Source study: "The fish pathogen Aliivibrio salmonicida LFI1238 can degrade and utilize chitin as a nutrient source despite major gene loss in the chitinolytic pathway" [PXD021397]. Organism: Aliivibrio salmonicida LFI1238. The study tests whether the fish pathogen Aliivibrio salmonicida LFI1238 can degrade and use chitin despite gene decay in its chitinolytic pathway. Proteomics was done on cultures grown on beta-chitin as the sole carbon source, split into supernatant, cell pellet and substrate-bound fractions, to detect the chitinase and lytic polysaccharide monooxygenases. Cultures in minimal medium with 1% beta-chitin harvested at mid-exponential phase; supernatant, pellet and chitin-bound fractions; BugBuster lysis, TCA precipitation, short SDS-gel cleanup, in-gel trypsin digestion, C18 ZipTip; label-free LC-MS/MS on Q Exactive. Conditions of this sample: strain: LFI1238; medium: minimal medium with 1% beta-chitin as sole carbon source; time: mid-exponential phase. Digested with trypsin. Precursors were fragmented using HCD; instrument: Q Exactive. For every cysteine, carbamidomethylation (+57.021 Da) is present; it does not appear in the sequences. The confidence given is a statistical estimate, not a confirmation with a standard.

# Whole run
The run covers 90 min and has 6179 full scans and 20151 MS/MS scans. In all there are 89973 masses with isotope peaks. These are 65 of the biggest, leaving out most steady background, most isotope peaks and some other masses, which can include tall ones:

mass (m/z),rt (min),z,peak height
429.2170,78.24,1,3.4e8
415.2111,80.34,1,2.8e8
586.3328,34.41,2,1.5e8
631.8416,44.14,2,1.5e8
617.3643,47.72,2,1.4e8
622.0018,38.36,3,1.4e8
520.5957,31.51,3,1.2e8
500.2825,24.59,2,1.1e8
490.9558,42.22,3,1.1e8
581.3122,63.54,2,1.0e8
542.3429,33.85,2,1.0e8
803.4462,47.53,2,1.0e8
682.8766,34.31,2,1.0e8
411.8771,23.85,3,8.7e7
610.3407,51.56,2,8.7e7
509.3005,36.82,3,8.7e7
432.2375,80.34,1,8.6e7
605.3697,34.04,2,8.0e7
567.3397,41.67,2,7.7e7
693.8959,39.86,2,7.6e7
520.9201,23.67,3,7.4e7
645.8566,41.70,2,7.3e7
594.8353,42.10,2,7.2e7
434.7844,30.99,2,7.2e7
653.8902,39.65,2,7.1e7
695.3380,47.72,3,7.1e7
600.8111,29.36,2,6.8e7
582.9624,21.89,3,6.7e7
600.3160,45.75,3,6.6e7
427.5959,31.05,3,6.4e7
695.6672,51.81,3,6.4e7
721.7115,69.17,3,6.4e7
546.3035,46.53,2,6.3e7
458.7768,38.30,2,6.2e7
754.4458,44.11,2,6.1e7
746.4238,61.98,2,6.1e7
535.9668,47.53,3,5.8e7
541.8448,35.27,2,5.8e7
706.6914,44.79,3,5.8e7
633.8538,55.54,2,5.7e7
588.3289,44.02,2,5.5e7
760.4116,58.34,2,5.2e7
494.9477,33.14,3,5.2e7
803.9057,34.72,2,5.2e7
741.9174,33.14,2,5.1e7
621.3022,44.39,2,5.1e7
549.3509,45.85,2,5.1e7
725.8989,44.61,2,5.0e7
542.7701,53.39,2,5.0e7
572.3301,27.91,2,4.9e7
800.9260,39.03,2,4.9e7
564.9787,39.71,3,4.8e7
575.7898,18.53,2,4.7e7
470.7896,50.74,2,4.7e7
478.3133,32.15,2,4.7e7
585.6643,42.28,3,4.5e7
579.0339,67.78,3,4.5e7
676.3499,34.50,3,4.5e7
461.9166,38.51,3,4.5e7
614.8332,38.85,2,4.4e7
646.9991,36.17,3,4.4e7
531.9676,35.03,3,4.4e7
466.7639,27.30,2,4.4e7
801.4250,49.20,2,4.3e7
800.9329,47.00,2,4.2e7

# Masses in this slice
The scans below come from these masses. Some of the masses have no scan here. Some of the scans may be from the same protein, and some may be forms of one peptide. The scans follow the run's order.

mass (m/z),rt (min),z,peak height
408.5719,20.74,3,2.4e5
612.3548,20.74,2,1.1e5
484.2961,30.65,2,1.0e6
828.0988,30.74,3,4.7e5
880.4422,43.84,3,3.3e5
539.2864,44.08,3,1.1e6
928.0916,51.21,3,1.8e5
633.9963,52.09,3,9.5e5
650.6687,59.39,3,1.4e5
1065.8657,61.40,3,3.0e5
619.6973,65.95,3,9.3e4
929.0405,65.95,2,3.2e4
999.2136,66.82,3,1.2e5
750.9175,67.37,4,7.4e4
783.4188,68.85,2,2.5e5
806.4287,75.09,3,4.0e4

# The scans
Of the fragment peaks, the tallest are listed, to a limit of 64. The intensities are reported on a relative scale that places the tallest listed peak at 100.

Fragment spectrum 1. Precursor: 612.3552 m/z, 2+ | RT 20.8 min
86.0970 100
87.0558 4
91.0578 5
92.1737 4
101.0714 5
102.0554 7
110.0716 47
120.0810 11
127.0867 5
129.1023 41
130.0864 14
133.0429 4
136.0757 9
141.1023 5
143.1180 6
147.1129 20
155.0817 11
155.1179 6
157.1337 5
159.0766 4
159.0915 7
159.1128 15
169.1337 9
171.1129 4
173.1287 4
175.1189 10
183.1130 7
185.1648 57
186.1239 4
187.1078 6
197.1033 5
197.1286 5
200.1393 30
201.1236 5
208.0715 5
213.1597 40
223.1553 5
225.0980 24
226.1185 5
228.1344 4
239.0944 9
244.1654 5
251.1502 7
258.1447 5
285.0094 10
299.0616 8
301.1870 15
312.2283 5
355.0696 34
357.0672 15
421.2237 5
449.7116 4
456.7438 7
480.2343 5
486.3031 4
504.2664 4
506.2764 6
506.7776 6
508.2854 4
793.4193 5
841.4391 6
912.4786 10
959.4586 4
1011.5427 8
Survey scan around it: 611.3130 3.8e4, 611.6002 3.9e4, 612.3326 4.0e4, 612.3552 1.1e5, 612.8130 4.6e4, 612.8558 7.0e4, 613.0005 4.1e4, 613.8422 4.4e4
Assignment: VIVASHIDLEK
Confidence: 0.99
Source protein: Sigma-54 interacting regulatory protein (VSAL_I0567, B6EMX3)
What each peak is: [(86.0970, "imm(L/I)"), (102.0554, "imm(E)"), (110.0716, "imm(H)"), (129.1023, "y1-H2O"), (130.0864, "y1-NH3"), (143.1180, "int VA-CO"), (147.1129, "y1"), (159.0766, "int AS"), (171.1129, "int VA"), (185.1648, "a2"), (197.1033, "int SH-CO"), (213.1597, "b2"), (223.1553, "int HI-CO"), (225.0980, "int SH"), (251.1502, "int HI"), (258.1447, "y2-H2O"), (312.2283, "b3"), (421.2237, "y7(2+)"), (456.7438, "y8(2+)"), (504.2664, "y4"), (506.2764, "y9(2+)"), (506.7776, "y9(2+) iso1"), (841.4391, "y7"), (912.4786, "y8"), (1011.5427, "y9")]

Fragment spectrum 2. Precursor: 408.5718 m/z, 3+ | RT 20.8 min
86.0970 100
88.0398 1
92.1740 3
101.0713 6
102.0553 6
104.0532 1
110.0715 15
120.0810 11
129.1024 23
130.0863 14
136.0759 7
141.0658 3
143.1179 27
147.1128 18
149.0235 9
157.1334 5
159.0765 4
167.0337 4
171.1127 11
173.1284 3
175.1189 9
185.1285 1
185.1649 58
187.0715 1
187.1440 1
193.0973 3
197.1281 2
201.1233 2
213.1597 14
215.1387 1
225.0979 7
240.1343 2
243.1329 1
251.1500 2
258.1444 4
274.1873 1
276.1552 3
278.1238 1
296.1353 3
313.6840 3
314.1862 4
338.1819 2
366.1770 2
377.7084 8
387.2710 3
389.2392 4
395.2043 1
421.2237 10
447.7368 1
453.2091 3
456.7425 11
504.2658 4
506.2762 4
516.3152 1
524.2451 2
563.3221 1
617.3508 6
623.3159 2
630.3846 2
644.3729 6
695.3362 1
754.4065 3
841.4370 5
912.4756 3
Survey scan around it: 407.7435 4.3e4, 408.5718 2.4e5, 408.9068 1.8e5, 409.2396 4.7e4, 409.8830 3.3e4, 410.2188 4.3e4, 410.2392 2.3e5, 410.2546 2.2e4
Same neutral mass as scan 1, at another charge and at about the same time. Recurring here: that scan's b2, y1, y4, y7, y7(2+), y8, y8(2+) and y9(2+).
Assignment: VIVASHIDLEK
Confidence: 0.99
Source protein: Sigma-54 interacting regulatory protein (VSAL_I0567, B6EMX3)
What each peak is: [(86.0970, "imm(L/I)"), (88.0398, "imm(D)"), (102.0553, "imm(E)"), (110.0715, "imm(H)"), (129.1024, "y1-H2O"), (130.0863, "y1-NH3"), (141.0658, "int AS-H2O"), (143.1179, "int VA-CO"), (147.1128, "y1"), (159.0765, "int AS"), (171.1127, "int VA"), (185.1649, "a2"), (213.1597, "b2"), (215.1387, "int LE-CO"), (225.0979, "int SH"), (243.1329, "int LE"), (251.1500, "int HI"), (258.1444, "y2-H2O"), (276.1552, "y2"), (278.1238, "int ASH-H2O"), (296.1353, "int ASH"), (338.1819, "int SHI"), (366.1770, "int HID"), (377.7084, "y6(2+)"), (389.2392, "y3"), (395.2043, "int VASH"), (421.2237, "y7(2+)"), (447.7368, "y8-H2O(2+)"), (453.2091, "int SHID"), (456.7425, "y8(2+)"), (504.2658, "y4"), (506.2762, "y9(2+)"), (617.3508, "y5"), (754.4065, "y6"), (841.4370, "y7"), (912.4756, "y8")]

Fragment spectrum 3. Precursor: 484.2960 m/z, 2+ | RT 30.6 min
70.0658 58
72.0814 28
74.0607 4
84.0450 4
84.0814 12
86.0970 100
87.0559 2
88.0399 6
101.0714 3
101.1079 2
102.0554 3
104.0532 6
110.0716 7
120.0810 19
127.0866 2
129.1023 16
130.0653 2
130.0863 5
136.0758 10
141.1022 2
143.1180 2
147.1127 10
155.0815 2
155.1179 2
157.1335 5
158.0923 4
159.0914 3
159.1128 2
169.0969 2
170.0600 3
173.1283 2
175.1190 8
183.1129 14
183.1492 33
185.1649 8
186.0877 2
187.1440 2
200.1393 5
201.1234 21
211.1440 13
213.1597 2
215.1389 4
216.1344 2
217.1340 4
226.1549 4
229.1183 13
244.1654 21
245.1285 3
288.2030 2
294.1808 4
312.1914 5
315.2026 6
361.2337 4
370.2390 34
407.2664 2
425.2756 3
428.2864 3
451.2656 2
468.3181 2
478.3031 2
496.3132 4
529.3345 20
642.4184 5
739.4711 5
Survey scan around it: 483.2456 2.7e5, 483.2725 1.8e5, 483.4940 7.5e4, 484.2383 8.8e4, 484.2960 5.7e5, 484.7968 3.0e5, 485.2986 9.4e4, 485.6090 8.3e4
Assignment: LDPITLAPK
Confidence: 0.99
Source protein: Histidine ammonia-lyase (hutH, B6ERX8)
What each peak is: [(70.0658, "imm(P)"), (74.0607, "imm(T)"), (84.0814, "imm(K-NH3)"), (86.0970, "imm(L/I)"), (88.0399, "imm(D)"), (101.1079, "imm(K)"), (129.1023, "y1-H2O"), (130.0863, "y1-NH3"), (141.1022, "int AP-CO"), (147.1127, "y1"), (169.0969, "int AP"), (183.1492, "int PI-CO"), (187.1440, "int IT-CO"), (201.1234, "a2"), (211.1440, "int PI"), (215.1389, "int IT"), (226.1549, "y2-H2O"), (229.1183, "b2"), (244.1654, "y2"), (294.1808, "int PIT-H2O"), (312.1914, "int PIT"), (315.2026, "y3"), (361.2337, "y7-H2O(2+)"), (370.2390, "y7(2+)"), (425.2756, "int PITL"), (428.2864, "y4"), (496.3132, "int PITLA"), (529.3345, "y5"), (642.4184, "y6"), (739.4711, "y7")]

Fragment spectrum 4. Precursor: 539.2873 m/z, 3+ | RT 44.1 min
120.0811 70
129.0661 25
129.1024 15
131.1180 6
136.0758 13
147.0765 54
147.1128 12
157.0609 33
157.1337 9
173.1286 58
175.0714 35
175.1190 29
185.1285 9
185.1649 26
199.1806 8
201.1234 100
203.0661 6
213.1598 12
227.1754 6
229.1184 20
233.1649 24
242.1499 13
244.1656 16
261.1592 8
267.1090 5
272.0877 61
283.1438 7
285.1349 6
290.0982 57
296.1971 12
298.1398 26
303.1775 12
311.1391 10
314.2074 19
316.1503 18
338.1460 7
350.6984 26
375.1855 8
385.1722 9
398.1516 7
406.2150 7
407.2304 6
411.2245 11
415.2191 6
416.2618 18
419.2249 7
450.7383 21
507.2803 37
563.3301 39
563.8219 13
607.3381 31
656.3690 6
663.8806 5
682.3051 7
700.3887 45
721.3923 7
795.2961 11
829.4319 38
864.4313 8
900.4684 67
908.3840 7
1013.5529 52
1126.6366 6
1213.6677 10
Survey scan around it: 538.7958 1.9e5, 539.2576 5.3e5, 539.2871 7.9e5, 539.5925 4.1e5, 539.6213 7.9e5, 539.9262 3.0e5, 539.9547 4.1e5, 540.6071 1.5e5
Assignment: SSDISILAEHFLQR
Confidence: 0.99
Source protein: Sigma-54 interacting regulatory protein (VSAL_I0567, B6EMX3)
What each peak is: [(120.0811, "imm(F)"), (147.0765, "a2"), (157.0609, "b2-H2O"), (157.1337, "int LA-CO"), (173.1286, "int IS-CO"), (175.0714, "b2"), (175.1190, "y1"), (185.1285, "int LA"), (199.1806, "int IL-CO"), (201.1234, "int IS"), (203.0661, "int SD"), (227.1754, "int IL"), (229.1184, "int DI"), (233.1649, "int FL-CO"), (242.1499, "int LQ"), (261.1592, "int FL"), (267.1090, "int EH"), (272.0877, "b3-H2O"), (285.1349, "int HF"), (290.0982, "b3"), (296.1971, "int ISI-H2O"), (298.1398, "int SDI-H2O"), (303.1775, "y2"), (314.2074, "int ISI"), (316.1503, "int SDI"), (338.1460, "int AEH"), (350.6984, "y5(2+)"), (385.1722, "b4-H2O"), (406.2150, "y6-H2O(2+)"), (415.2191, "y6(2+)"), (416.2618, "y3"), (450.7383, "y7(2+)"), (507.2803, "y8(2+)"), (563.3301, "y4"), (563.8219, "y9(2+)"), (607.3381, "y10(2+)"), (663.8806, "y11(2+)"), (700.3887, "y5"), (721.3923, "y12(2+)"), (829.4319, "y6"), (900.4684, "y7"), (1013.5529, "y8"), (1126.6366, "y9"), (1213.6677, "y10")]

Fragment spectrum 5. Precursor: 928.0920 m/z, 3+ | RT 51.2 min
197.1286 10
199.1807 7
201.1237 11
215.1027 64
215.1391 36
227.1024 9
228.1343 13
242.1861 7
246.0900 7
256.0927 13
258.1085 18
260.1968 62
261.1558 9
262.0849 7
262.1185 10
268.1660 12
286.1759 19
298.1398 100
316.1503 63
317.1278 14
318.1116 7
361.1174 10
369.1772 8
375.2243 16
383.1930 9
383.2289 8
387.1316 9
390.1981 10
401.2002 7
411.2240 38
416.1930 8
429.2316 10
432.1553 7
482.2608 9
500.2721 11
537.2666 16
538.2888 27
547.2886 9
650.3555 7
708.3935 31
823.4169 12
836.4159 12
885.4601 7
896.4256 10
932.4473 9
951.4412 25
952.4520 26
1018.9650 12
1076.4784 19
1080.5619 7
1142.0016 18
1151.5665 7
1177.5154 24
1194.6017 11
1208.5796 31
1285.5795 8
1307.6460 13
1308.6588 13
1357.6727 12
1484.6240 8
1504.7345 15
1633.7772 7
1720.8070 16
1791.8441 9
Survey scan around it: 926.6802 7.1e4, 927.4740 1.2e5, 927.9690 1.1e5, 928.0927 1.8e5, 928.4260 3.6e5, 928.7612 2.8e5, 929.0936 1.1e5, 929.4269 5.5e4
Assignment: unidentified
Part of the spectrum fits: ATINFVGSIDGELFEGGK, 2+, precursor 927.47. Ions: y3 261.1558, b3 286.1759, y4 390.1981, y5 537.2666, b5 547.2886, y6 650.3555, y8 836.4159, y9 951.4412, y12 1208.5796, y13 1307.6460

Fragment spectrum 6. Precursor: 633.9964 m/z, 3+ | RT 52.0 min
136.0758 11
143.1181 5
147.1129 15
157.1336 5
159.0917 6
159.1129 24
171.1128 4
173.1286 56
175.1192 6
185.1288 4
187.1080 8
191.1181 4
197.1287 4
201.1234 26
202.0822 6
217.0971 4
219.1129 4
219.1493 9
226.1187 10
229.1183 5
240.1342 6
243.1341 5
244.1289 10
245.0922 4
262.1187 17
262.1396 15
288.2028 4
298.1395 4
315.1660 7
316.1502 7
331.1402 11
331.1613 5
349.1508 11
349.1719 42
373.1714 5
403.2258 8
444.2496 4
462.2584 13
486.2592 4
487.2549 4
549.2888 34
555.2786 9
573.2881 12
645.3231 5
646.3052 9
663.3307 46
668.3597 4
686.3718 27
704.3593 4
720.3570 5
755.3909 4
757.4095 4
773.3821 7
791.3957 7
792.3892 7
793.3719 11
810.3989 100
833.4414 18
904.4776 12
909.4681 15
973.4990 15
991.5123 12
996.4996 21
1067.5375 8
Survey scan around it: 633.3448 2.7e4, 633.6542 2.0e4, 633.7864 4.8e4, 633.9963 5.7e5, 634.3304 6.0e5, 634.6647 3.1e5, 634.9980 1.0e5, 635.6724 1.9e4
Assignment: SLDKELFASVFNSLSDK
Confidence: 0.99
Source protein: Exported protein (VSAL_I1697, B6EMJ6)
What each peak is: [(147.1129, "y1"), (159.1129, "int SV-CO"), (173.1286, "a2"), (187.1080, "int SV"), (191.1181, "int FA-CO"), (201.1234, "b2"), (202.0822, "int NS"), (219.1129, "int FA"), (229.1183, "int LD"), (243.1341, "int EL"), (244.1289, "y2-H2O"), (262.1187, "int FN"), (262.1396, "y2"), (298.1395, "b3-H2O"), (315.1660, "int NSL"), (316.1502, "b3"), (331.1402, "int FNS-H2O"), (331.1613, "y3-H2O"), (349.1508, "int FNS"), (349.1719, "y3"), (373.1714, "int DKE"), (444.2496, "b4"), (462.2584, "y4"), (486.2592, "int LDKE"), (487.2549, "b9-H2O(2+)"), (549.2888, "y5"), (555.2786, "b5-H2O"), (573.2881, "b5"), (645.3231, "y6-H2O"), (646.3052, "y6-NH3"), (663.3307, "y6"), (668.3597, "b6-H2O"), (686.3718, "b6"), (720.3570, "y13-NH3(2+)"), (792.3892, "y7-H2O"), (793.3719, "y7-NH3"), (810.3989, "y7"), (833.4414, "b7"), (904.4776, "b8"), (909.4681, "y8"), (973.4990, "b9-H2O"), (991.5123, "b9"), (996.4996, "y9"), (1067.5375, "y10")]

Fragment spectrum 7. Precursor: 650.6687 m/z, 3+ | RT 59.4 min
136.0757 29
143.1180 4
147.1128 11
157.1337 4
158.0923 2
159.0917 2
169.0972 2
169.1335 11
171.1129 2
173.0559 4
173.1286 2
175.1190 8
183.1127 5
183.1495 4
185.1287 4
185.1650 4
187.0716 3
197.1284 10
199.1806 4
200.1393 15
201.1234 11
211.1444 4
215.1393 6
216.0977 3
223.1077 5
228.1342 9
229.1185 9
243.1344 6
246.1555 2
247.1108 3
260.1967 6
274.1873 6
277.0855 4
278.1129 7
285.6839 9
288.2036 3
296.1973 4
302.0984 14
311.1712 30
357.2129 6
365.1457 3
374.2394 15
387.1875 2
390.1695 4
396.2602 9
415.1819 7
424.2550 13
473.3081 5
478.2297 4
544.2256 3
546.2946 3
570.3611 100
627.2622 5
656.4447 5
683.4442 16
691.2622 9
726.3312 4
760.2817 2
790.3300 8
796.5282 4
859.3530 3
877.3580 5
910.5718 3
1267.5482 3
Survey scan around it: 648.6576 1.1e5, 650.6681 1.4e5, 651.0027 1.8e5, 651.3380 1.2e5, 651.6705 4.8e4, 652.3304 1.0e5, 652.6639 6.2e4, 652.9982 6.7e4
Assignment: no peptide assigned

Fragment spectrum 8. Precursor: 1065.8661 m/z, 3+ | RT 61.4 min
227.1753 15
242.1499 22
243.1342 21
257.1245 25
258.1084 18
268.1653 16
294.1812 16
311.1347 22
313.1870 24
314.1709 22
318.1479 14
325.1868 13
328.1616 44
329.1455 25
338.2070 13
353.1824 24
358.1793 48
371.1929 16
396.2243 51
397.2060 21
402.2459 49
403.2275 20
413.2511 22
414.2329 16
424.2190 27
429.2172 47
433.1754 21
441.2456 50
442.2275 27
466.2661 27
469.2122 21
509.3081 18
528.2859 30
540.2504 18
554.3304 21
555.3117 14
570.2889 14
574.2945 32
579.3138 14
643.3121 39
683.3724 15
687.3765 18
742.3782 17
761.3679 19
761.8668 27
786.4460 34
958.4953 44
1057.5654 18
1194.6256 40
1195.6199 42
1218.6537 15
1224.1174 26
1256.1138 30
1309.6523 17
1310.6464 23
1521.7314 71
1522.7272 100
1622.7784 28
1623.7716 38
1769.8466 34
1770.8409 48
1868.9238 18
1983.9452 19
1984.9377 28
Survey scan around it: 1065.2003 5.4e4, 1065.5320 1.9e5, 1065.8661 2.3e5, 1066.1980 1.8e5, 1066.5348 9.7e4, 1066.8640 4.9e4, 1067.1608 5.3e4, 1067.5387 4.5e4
Assignment: unassigned

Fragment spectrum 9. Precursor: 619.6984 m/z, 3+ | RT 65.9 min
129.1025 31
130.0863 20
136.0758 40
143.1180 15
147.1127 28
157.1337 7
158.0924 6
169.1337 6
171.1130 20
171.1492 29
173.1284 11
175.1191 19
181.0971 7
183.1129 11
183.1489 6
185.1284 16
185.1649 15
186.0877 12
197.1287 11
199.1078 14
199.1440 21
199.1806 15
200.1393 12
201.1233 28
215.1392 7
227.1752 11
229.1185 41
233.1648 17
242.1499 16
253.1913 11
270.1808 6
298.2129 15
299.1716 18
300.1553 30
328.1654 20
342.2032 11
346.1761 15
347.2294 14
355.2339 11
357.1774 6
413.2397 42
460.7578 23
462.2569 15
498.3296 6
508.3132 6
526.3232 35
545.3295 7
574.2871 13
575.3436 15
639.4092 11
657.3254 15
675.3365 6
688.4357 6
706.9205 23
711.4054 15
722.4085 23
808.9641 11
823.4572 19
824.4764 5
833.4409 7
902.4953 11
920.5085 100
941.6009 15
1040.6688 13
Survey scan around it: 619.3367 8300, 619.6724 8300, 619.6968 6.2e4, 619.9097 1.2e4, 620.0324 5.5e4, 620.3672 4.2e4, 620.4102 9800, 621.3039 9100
Assignment: IDLALIQGIPTFIDTVK
Confidence: 0.99
Source protein: D-ribose pyranase (rbsD, B6EKH2)
What each peak is: [(129.1025, "y1-H2O"), (130.0863, "y1-NH3"), (143.1180, "int GI-CO"), (147.1127, "y1"), (157.1337, "int LA-CO"), (158.0924, "int QG-CO"), (171.1130, "int GI"), (181.0971, "int PT-H2O"), (185.1284, "int LA"), (186.0877, "int QG"), (199.1078, "int PT"), (199.1806, "int LI-CO"), (201.1233, "a2"), (227.1752, "int LI"), (229.1185, "b2"), (242.1499, "int IQ"), (298.2129, "int LAL"), (299.1716, "int IQG"), (300.1553, "int DLA"), (328.1654, "int PTF-H2O"), (342.2032, "b3"), (346.1761, "int PTF"), (347.2294, "y3"), (355.2339, "int LIQ"), (413.2397, "b4"), (460.7578, "y8(2+)"), (462.2569, "y4"), (498.3296, "a5"), (508.3132, "b5-H2O"), (526.3232, "b5"), (574.2871, "int PTFID"), (575.3436, "y5"), (639.4092, "b6"), (675.3365, "int PTFIDT"), (722.4085, "y6"), (823.4572, "y7"), (902.4953, "y8-H2O"), (920.5085, "y8")]

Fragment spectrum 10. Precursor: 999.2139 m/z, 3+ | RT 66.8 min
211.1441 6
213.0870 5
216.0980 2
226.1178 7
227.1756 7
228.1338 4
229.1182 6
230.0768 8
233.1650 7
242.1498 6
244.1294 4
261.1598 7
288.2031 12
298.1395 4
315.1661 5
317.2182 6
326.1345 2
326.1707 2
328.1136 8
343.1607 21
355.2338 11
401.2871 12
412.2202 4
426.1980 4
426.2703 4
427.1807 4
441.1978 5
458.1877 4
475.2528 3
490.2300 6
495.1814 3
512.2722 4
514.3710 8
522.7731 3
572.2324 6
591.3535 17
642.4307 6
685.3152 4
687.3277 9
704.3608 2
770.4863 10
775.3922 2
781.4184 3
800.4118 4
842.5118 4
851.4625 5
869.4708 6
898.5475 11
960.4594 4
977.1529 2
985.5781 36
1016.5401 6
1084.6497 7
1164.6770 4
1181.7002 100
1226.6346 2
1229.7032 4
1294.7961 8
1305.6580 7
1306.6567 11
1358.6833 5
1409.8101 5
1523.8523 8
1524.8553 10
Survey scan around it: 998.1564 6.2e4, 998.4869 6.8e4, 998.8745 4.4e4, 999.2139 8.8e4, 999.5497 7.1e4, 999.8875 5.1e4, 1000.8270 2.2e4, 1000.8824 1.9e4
Assignment: LLQAN[Deamidated]GGTLFLNDINDLPVSQQQLLLR selected as M+1
Confidence: 0.90
Source protein: Sigma-54 interacting regulatory protein (VSAL_I0567, B6EMX3)
What each peak is: [(211.1441, "int LP"), (216.0980, "int SQ"), (227.1756, "b2"), (228.1338, "int LN"), (229.1182, "int DI"), (230.0768, "int ND"), (233.1650, "int LF-CO"), (242.1498, "int LQ"), (261.1598, "int LF"), (288.2031, "y2"), (315.1661, "int VSQ"), (326.1707, "int DLP"), (343.1607, "int LND"), (355.2338, "b3"), (401.2871, "y3"), (412.2202, "int PVSQ"), (426.2703, "b4"), (458.1877, "int DIND"), (490.2300, "int FLND"), (514.3710, "y4"), (591.3535, "y10(2+)"), (642.4307, "y5"), (770.4863, "y6"), (851.4625, "b9-H2O"), (869.4708, "b9"), (898.5475, "y7"), (985.5781, "y8"), (1016.5401, "b10"), (1084.6497, "y9"), (1164.6770, "y10-NH3"), (1181.7002, "y10"), (1226.6346, "b12-NH3"), (1358.6833, "b13"), (1409.8101, "y12"), (1523.8523, "y13"), (1524.8553, "y13 iso1")]

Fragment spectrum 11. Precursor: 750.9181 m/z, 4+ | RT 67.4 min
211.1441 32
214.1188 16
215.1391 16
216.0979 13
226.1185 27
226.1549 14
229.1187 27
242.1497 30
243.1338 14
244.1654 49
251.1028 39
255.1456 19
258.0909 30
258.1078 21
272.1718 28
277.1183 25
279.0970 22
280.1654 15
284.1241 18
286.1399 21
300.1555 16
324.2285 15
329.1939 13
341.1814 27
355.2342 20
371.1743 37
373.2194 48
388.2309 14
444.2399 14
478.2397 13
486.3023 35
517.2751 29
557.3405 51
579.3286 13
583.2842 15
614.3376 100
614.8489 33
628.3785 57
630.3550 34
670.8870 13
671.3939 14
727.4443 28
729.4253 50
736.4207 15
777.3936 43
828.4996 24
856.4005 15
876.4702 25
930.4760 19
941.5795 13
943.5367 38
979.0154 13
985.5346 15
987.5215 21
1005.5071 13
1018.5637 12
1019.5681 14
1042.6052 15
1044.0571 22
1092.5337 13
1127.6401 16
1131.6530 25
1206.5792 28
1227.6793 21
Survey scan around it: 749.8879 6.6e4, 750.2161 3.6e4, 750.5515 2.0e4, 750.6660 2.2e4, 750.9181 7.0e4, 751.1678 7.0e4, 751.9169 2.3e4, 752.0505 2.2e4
Assignment: GYSGIRPLVVNALIQLVNSEVYPCIPK selected as M+1
Confidence: 0.98
Source protein: Histidine ammonia-lyase (hutH, B6ERX8)
What each peak is: [(226.1549, "y2-H2O"), (244.1654, "y2"), (355.2342, "int LIQ"), (371.1743, "int PCI"), (517.2751, "y4"), (614.3376, "y5"), (670.8870, "b13(2+)"), (671.3939, "b13(2+) iso1"), (727.4443, "b14(2+)"), (777.3936, "y6"), (876.4702, "y7"), (943.5367, "b9"), (1005.5071, "y8"), (1042.6052, "b10"), (1092.5337, "y9"), (1206.5792, "y10"), (1227.6793, "b12")]

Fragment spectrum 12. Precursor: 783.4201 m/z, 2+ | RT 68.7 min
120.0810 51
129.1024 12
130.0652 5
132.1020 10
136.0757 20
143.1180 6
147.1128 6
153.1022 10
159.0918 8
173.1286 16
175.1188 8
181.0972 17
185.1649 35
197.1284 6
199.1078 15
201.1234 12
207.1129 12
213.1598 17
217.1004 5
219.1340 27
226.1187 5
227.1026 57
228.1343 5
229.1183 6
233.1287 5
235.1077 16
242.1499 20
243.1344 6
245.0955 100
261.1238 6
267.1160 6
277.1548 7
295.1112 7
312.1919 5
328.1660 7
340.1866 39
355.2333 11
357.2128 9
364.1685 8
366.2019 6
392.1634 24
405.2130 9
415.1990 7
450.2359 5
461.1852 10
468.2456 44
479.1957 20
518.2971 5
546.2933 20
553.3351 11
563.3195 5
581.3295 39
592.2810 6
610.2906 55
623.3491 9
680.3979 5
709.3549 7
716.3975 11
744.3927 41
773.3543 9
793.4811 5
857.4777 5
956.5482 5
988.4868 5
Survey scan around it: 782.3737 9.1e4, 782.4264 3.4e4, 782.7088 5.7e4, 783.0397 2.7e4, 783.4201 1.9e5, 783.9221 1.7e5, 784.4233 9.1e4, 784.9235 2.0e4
Assignment: IVPELQLYPM[Oxidation]FSI
Confidence: 0.99
Source protein: Exported protein (VSAL_I1697, B6EMJ6)
What each peak is: [(120.0810, "imm(F)"), (132.1020, "y1"), (136.0757, "imm(Y)"), (185.1649, "a2"), (201.1234, "y2-H2O"), (213.1598, "b2"), (219.1340, "y2"), (340.1866, "int PEL"), (355.2333, "int LQL"), (366.2019, "y3"), (392.1634, "int PM[Oxidation]F"), (405.2130, "int QLY"), (468.2456, "int PELQ"), (479.1957, "int PM[Oxidation]FS"), (518.2971, "int LQLY"), (546.2933, "y5-CH4SO"), (581.3295, "int PELQL"), (592.2810, "y5-H2O"), (610.2906, "y5"), (680.3979, "b6"), (709.3549, "y6-CH4SO"), (744.3927, "int PELQLY"), (773.3543, "y6"), (793.4811, "b7"), (956.5482, "b8")]

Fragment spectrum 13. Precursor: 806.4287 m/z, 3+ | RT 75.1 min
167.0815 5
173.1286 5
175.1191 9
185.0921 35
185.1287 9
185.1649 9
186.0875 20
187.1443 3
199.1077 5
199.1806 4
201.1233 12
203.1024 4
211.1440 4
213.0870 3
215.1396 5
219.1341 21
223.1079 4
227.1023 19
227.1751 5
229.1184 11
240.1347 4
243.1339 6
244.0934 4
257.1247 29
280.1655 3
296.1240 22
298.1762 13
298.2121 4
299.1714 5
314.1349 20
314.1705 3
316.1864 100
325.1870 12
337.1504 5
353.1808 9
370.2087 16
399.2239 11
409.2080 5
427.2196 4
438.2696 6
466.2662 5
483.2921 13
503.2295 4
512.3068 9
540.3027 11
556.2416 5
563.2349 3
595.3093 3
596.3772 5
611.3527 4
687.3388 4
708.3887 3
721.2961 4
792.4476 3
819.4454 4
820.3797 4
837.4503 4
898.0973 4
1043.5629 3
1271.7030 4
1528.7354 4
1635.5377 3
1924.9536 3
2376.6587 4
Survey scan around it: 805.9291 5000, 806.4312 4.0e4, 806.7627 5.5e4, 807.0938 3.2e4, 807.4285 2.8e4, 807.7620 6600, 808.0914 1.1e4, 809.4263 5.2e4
Assignment: ANALLLEATYNQLM[Oxidation]PESLLPSI
Confidence: 0.90
Source protein: Histidine ammonia-lyase (hutH, B6ERX8)
What each peak is: [(167.0815, "int PS-H2O"), (185.0921, "int PS"), (185.1287, "int AL"), (186.0875, "b2"), (199.1077, "int PE-CO"), (199.1806, "int LL-CO"), (201.1233, "y2-H2O"), (211.1440, "int LP"), (215.1396, "int LE-CO"), (219.1341, "y2"), (227.1023, "int PE"), (227.1751, "int LL"), (243.1339, "int LE"), (257.1247, "b3"), (296.1240, "int PES-H2O"), (298.1762, "y3-H2O"), (298.2121, "int ALL"), (299.1714, "int NAL"), (314.1349, "int PES"), (314.1705, "int LEA"), (316.1864, "y3"), (353.1808, "b4-NH3"), (370.2087, "b4"), (427.2196, "int PESL"), (466.2662, "b5-NH3"), (483.2921, "b5"), (503.2295, "int NQLM[Oxidation]"), (540.3027, "int PESLL"), (596.3772, "b6"), (708.3887, "b7-NH3")]

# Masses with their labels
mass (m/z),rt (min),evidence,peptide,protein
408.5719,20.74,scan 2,VIVASHIDLEK,Sigma-54 interacting regulatory protein (B6EMX3)
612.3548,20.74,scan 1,VIVASHIDLEK,Sigma-54 interacting regulatory protein (B6EMX3)
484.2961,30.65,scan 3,LDPITLAPK,hutH
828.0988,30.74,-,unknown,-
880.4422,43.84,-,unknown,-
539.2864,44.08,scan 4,SSDISILAEHFLQR,Sigma-54 interacting regulatory protein (B6EMX3)
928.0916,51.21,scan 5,unknown,-
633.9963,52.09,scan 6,SLDKELFASVFNSLSDK,Exported protein (B6EMJ6)
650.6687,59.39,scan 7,unknown,-
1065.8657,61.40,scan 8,unknown,-
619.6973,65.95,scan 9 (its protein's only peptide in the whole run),IDLALIQGIPTFIDTVK,rbsD (rests on one peptide)
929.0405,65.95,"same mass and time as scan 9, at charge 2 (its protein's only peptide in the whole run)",IDLALIQGIPTFIDTVK,rbsD (rests on one peptide)
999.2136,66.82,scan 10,LLQAN[Deamidated]GGTLFLNDINDLPVSQQQLLLR selected as M+1,Sigma-54 interacting regulatory protein (B6EMX3)
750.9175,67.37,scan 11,GYSGIRPLVVNALIQLVNSEVYPCIPK selected as M+1,hutH
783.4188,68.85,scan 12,IVPELQLYPM[Oxidation]FSI,Exported protein (B6EMJ6)
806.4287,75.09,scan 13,ANALLLEATYNQLM[Oxidation]PESLLPSI,hutH

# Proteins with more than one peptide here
- Scans 1, 2, 4 and 10: 3 peptides of Sigma-54 interacting regulatory protein (VSAL_I0567, B6EMX3). These scans cover residues 228-254, 274-284 and 313-326 of its 445 residues.
- Scans 3, 11 and 13: 3 peptides of Histidine ammonia-lyase (hutH, B6ERX8). These scans cover residues 111-137, 181-189 and 489-510 of its 510 residues.
- Scans 6 and 12: 2 peptides of Exported protein (VSAL_I1697, B6EMJ6). These scans cover residues 163-179 and 236-248 of its 248 residues.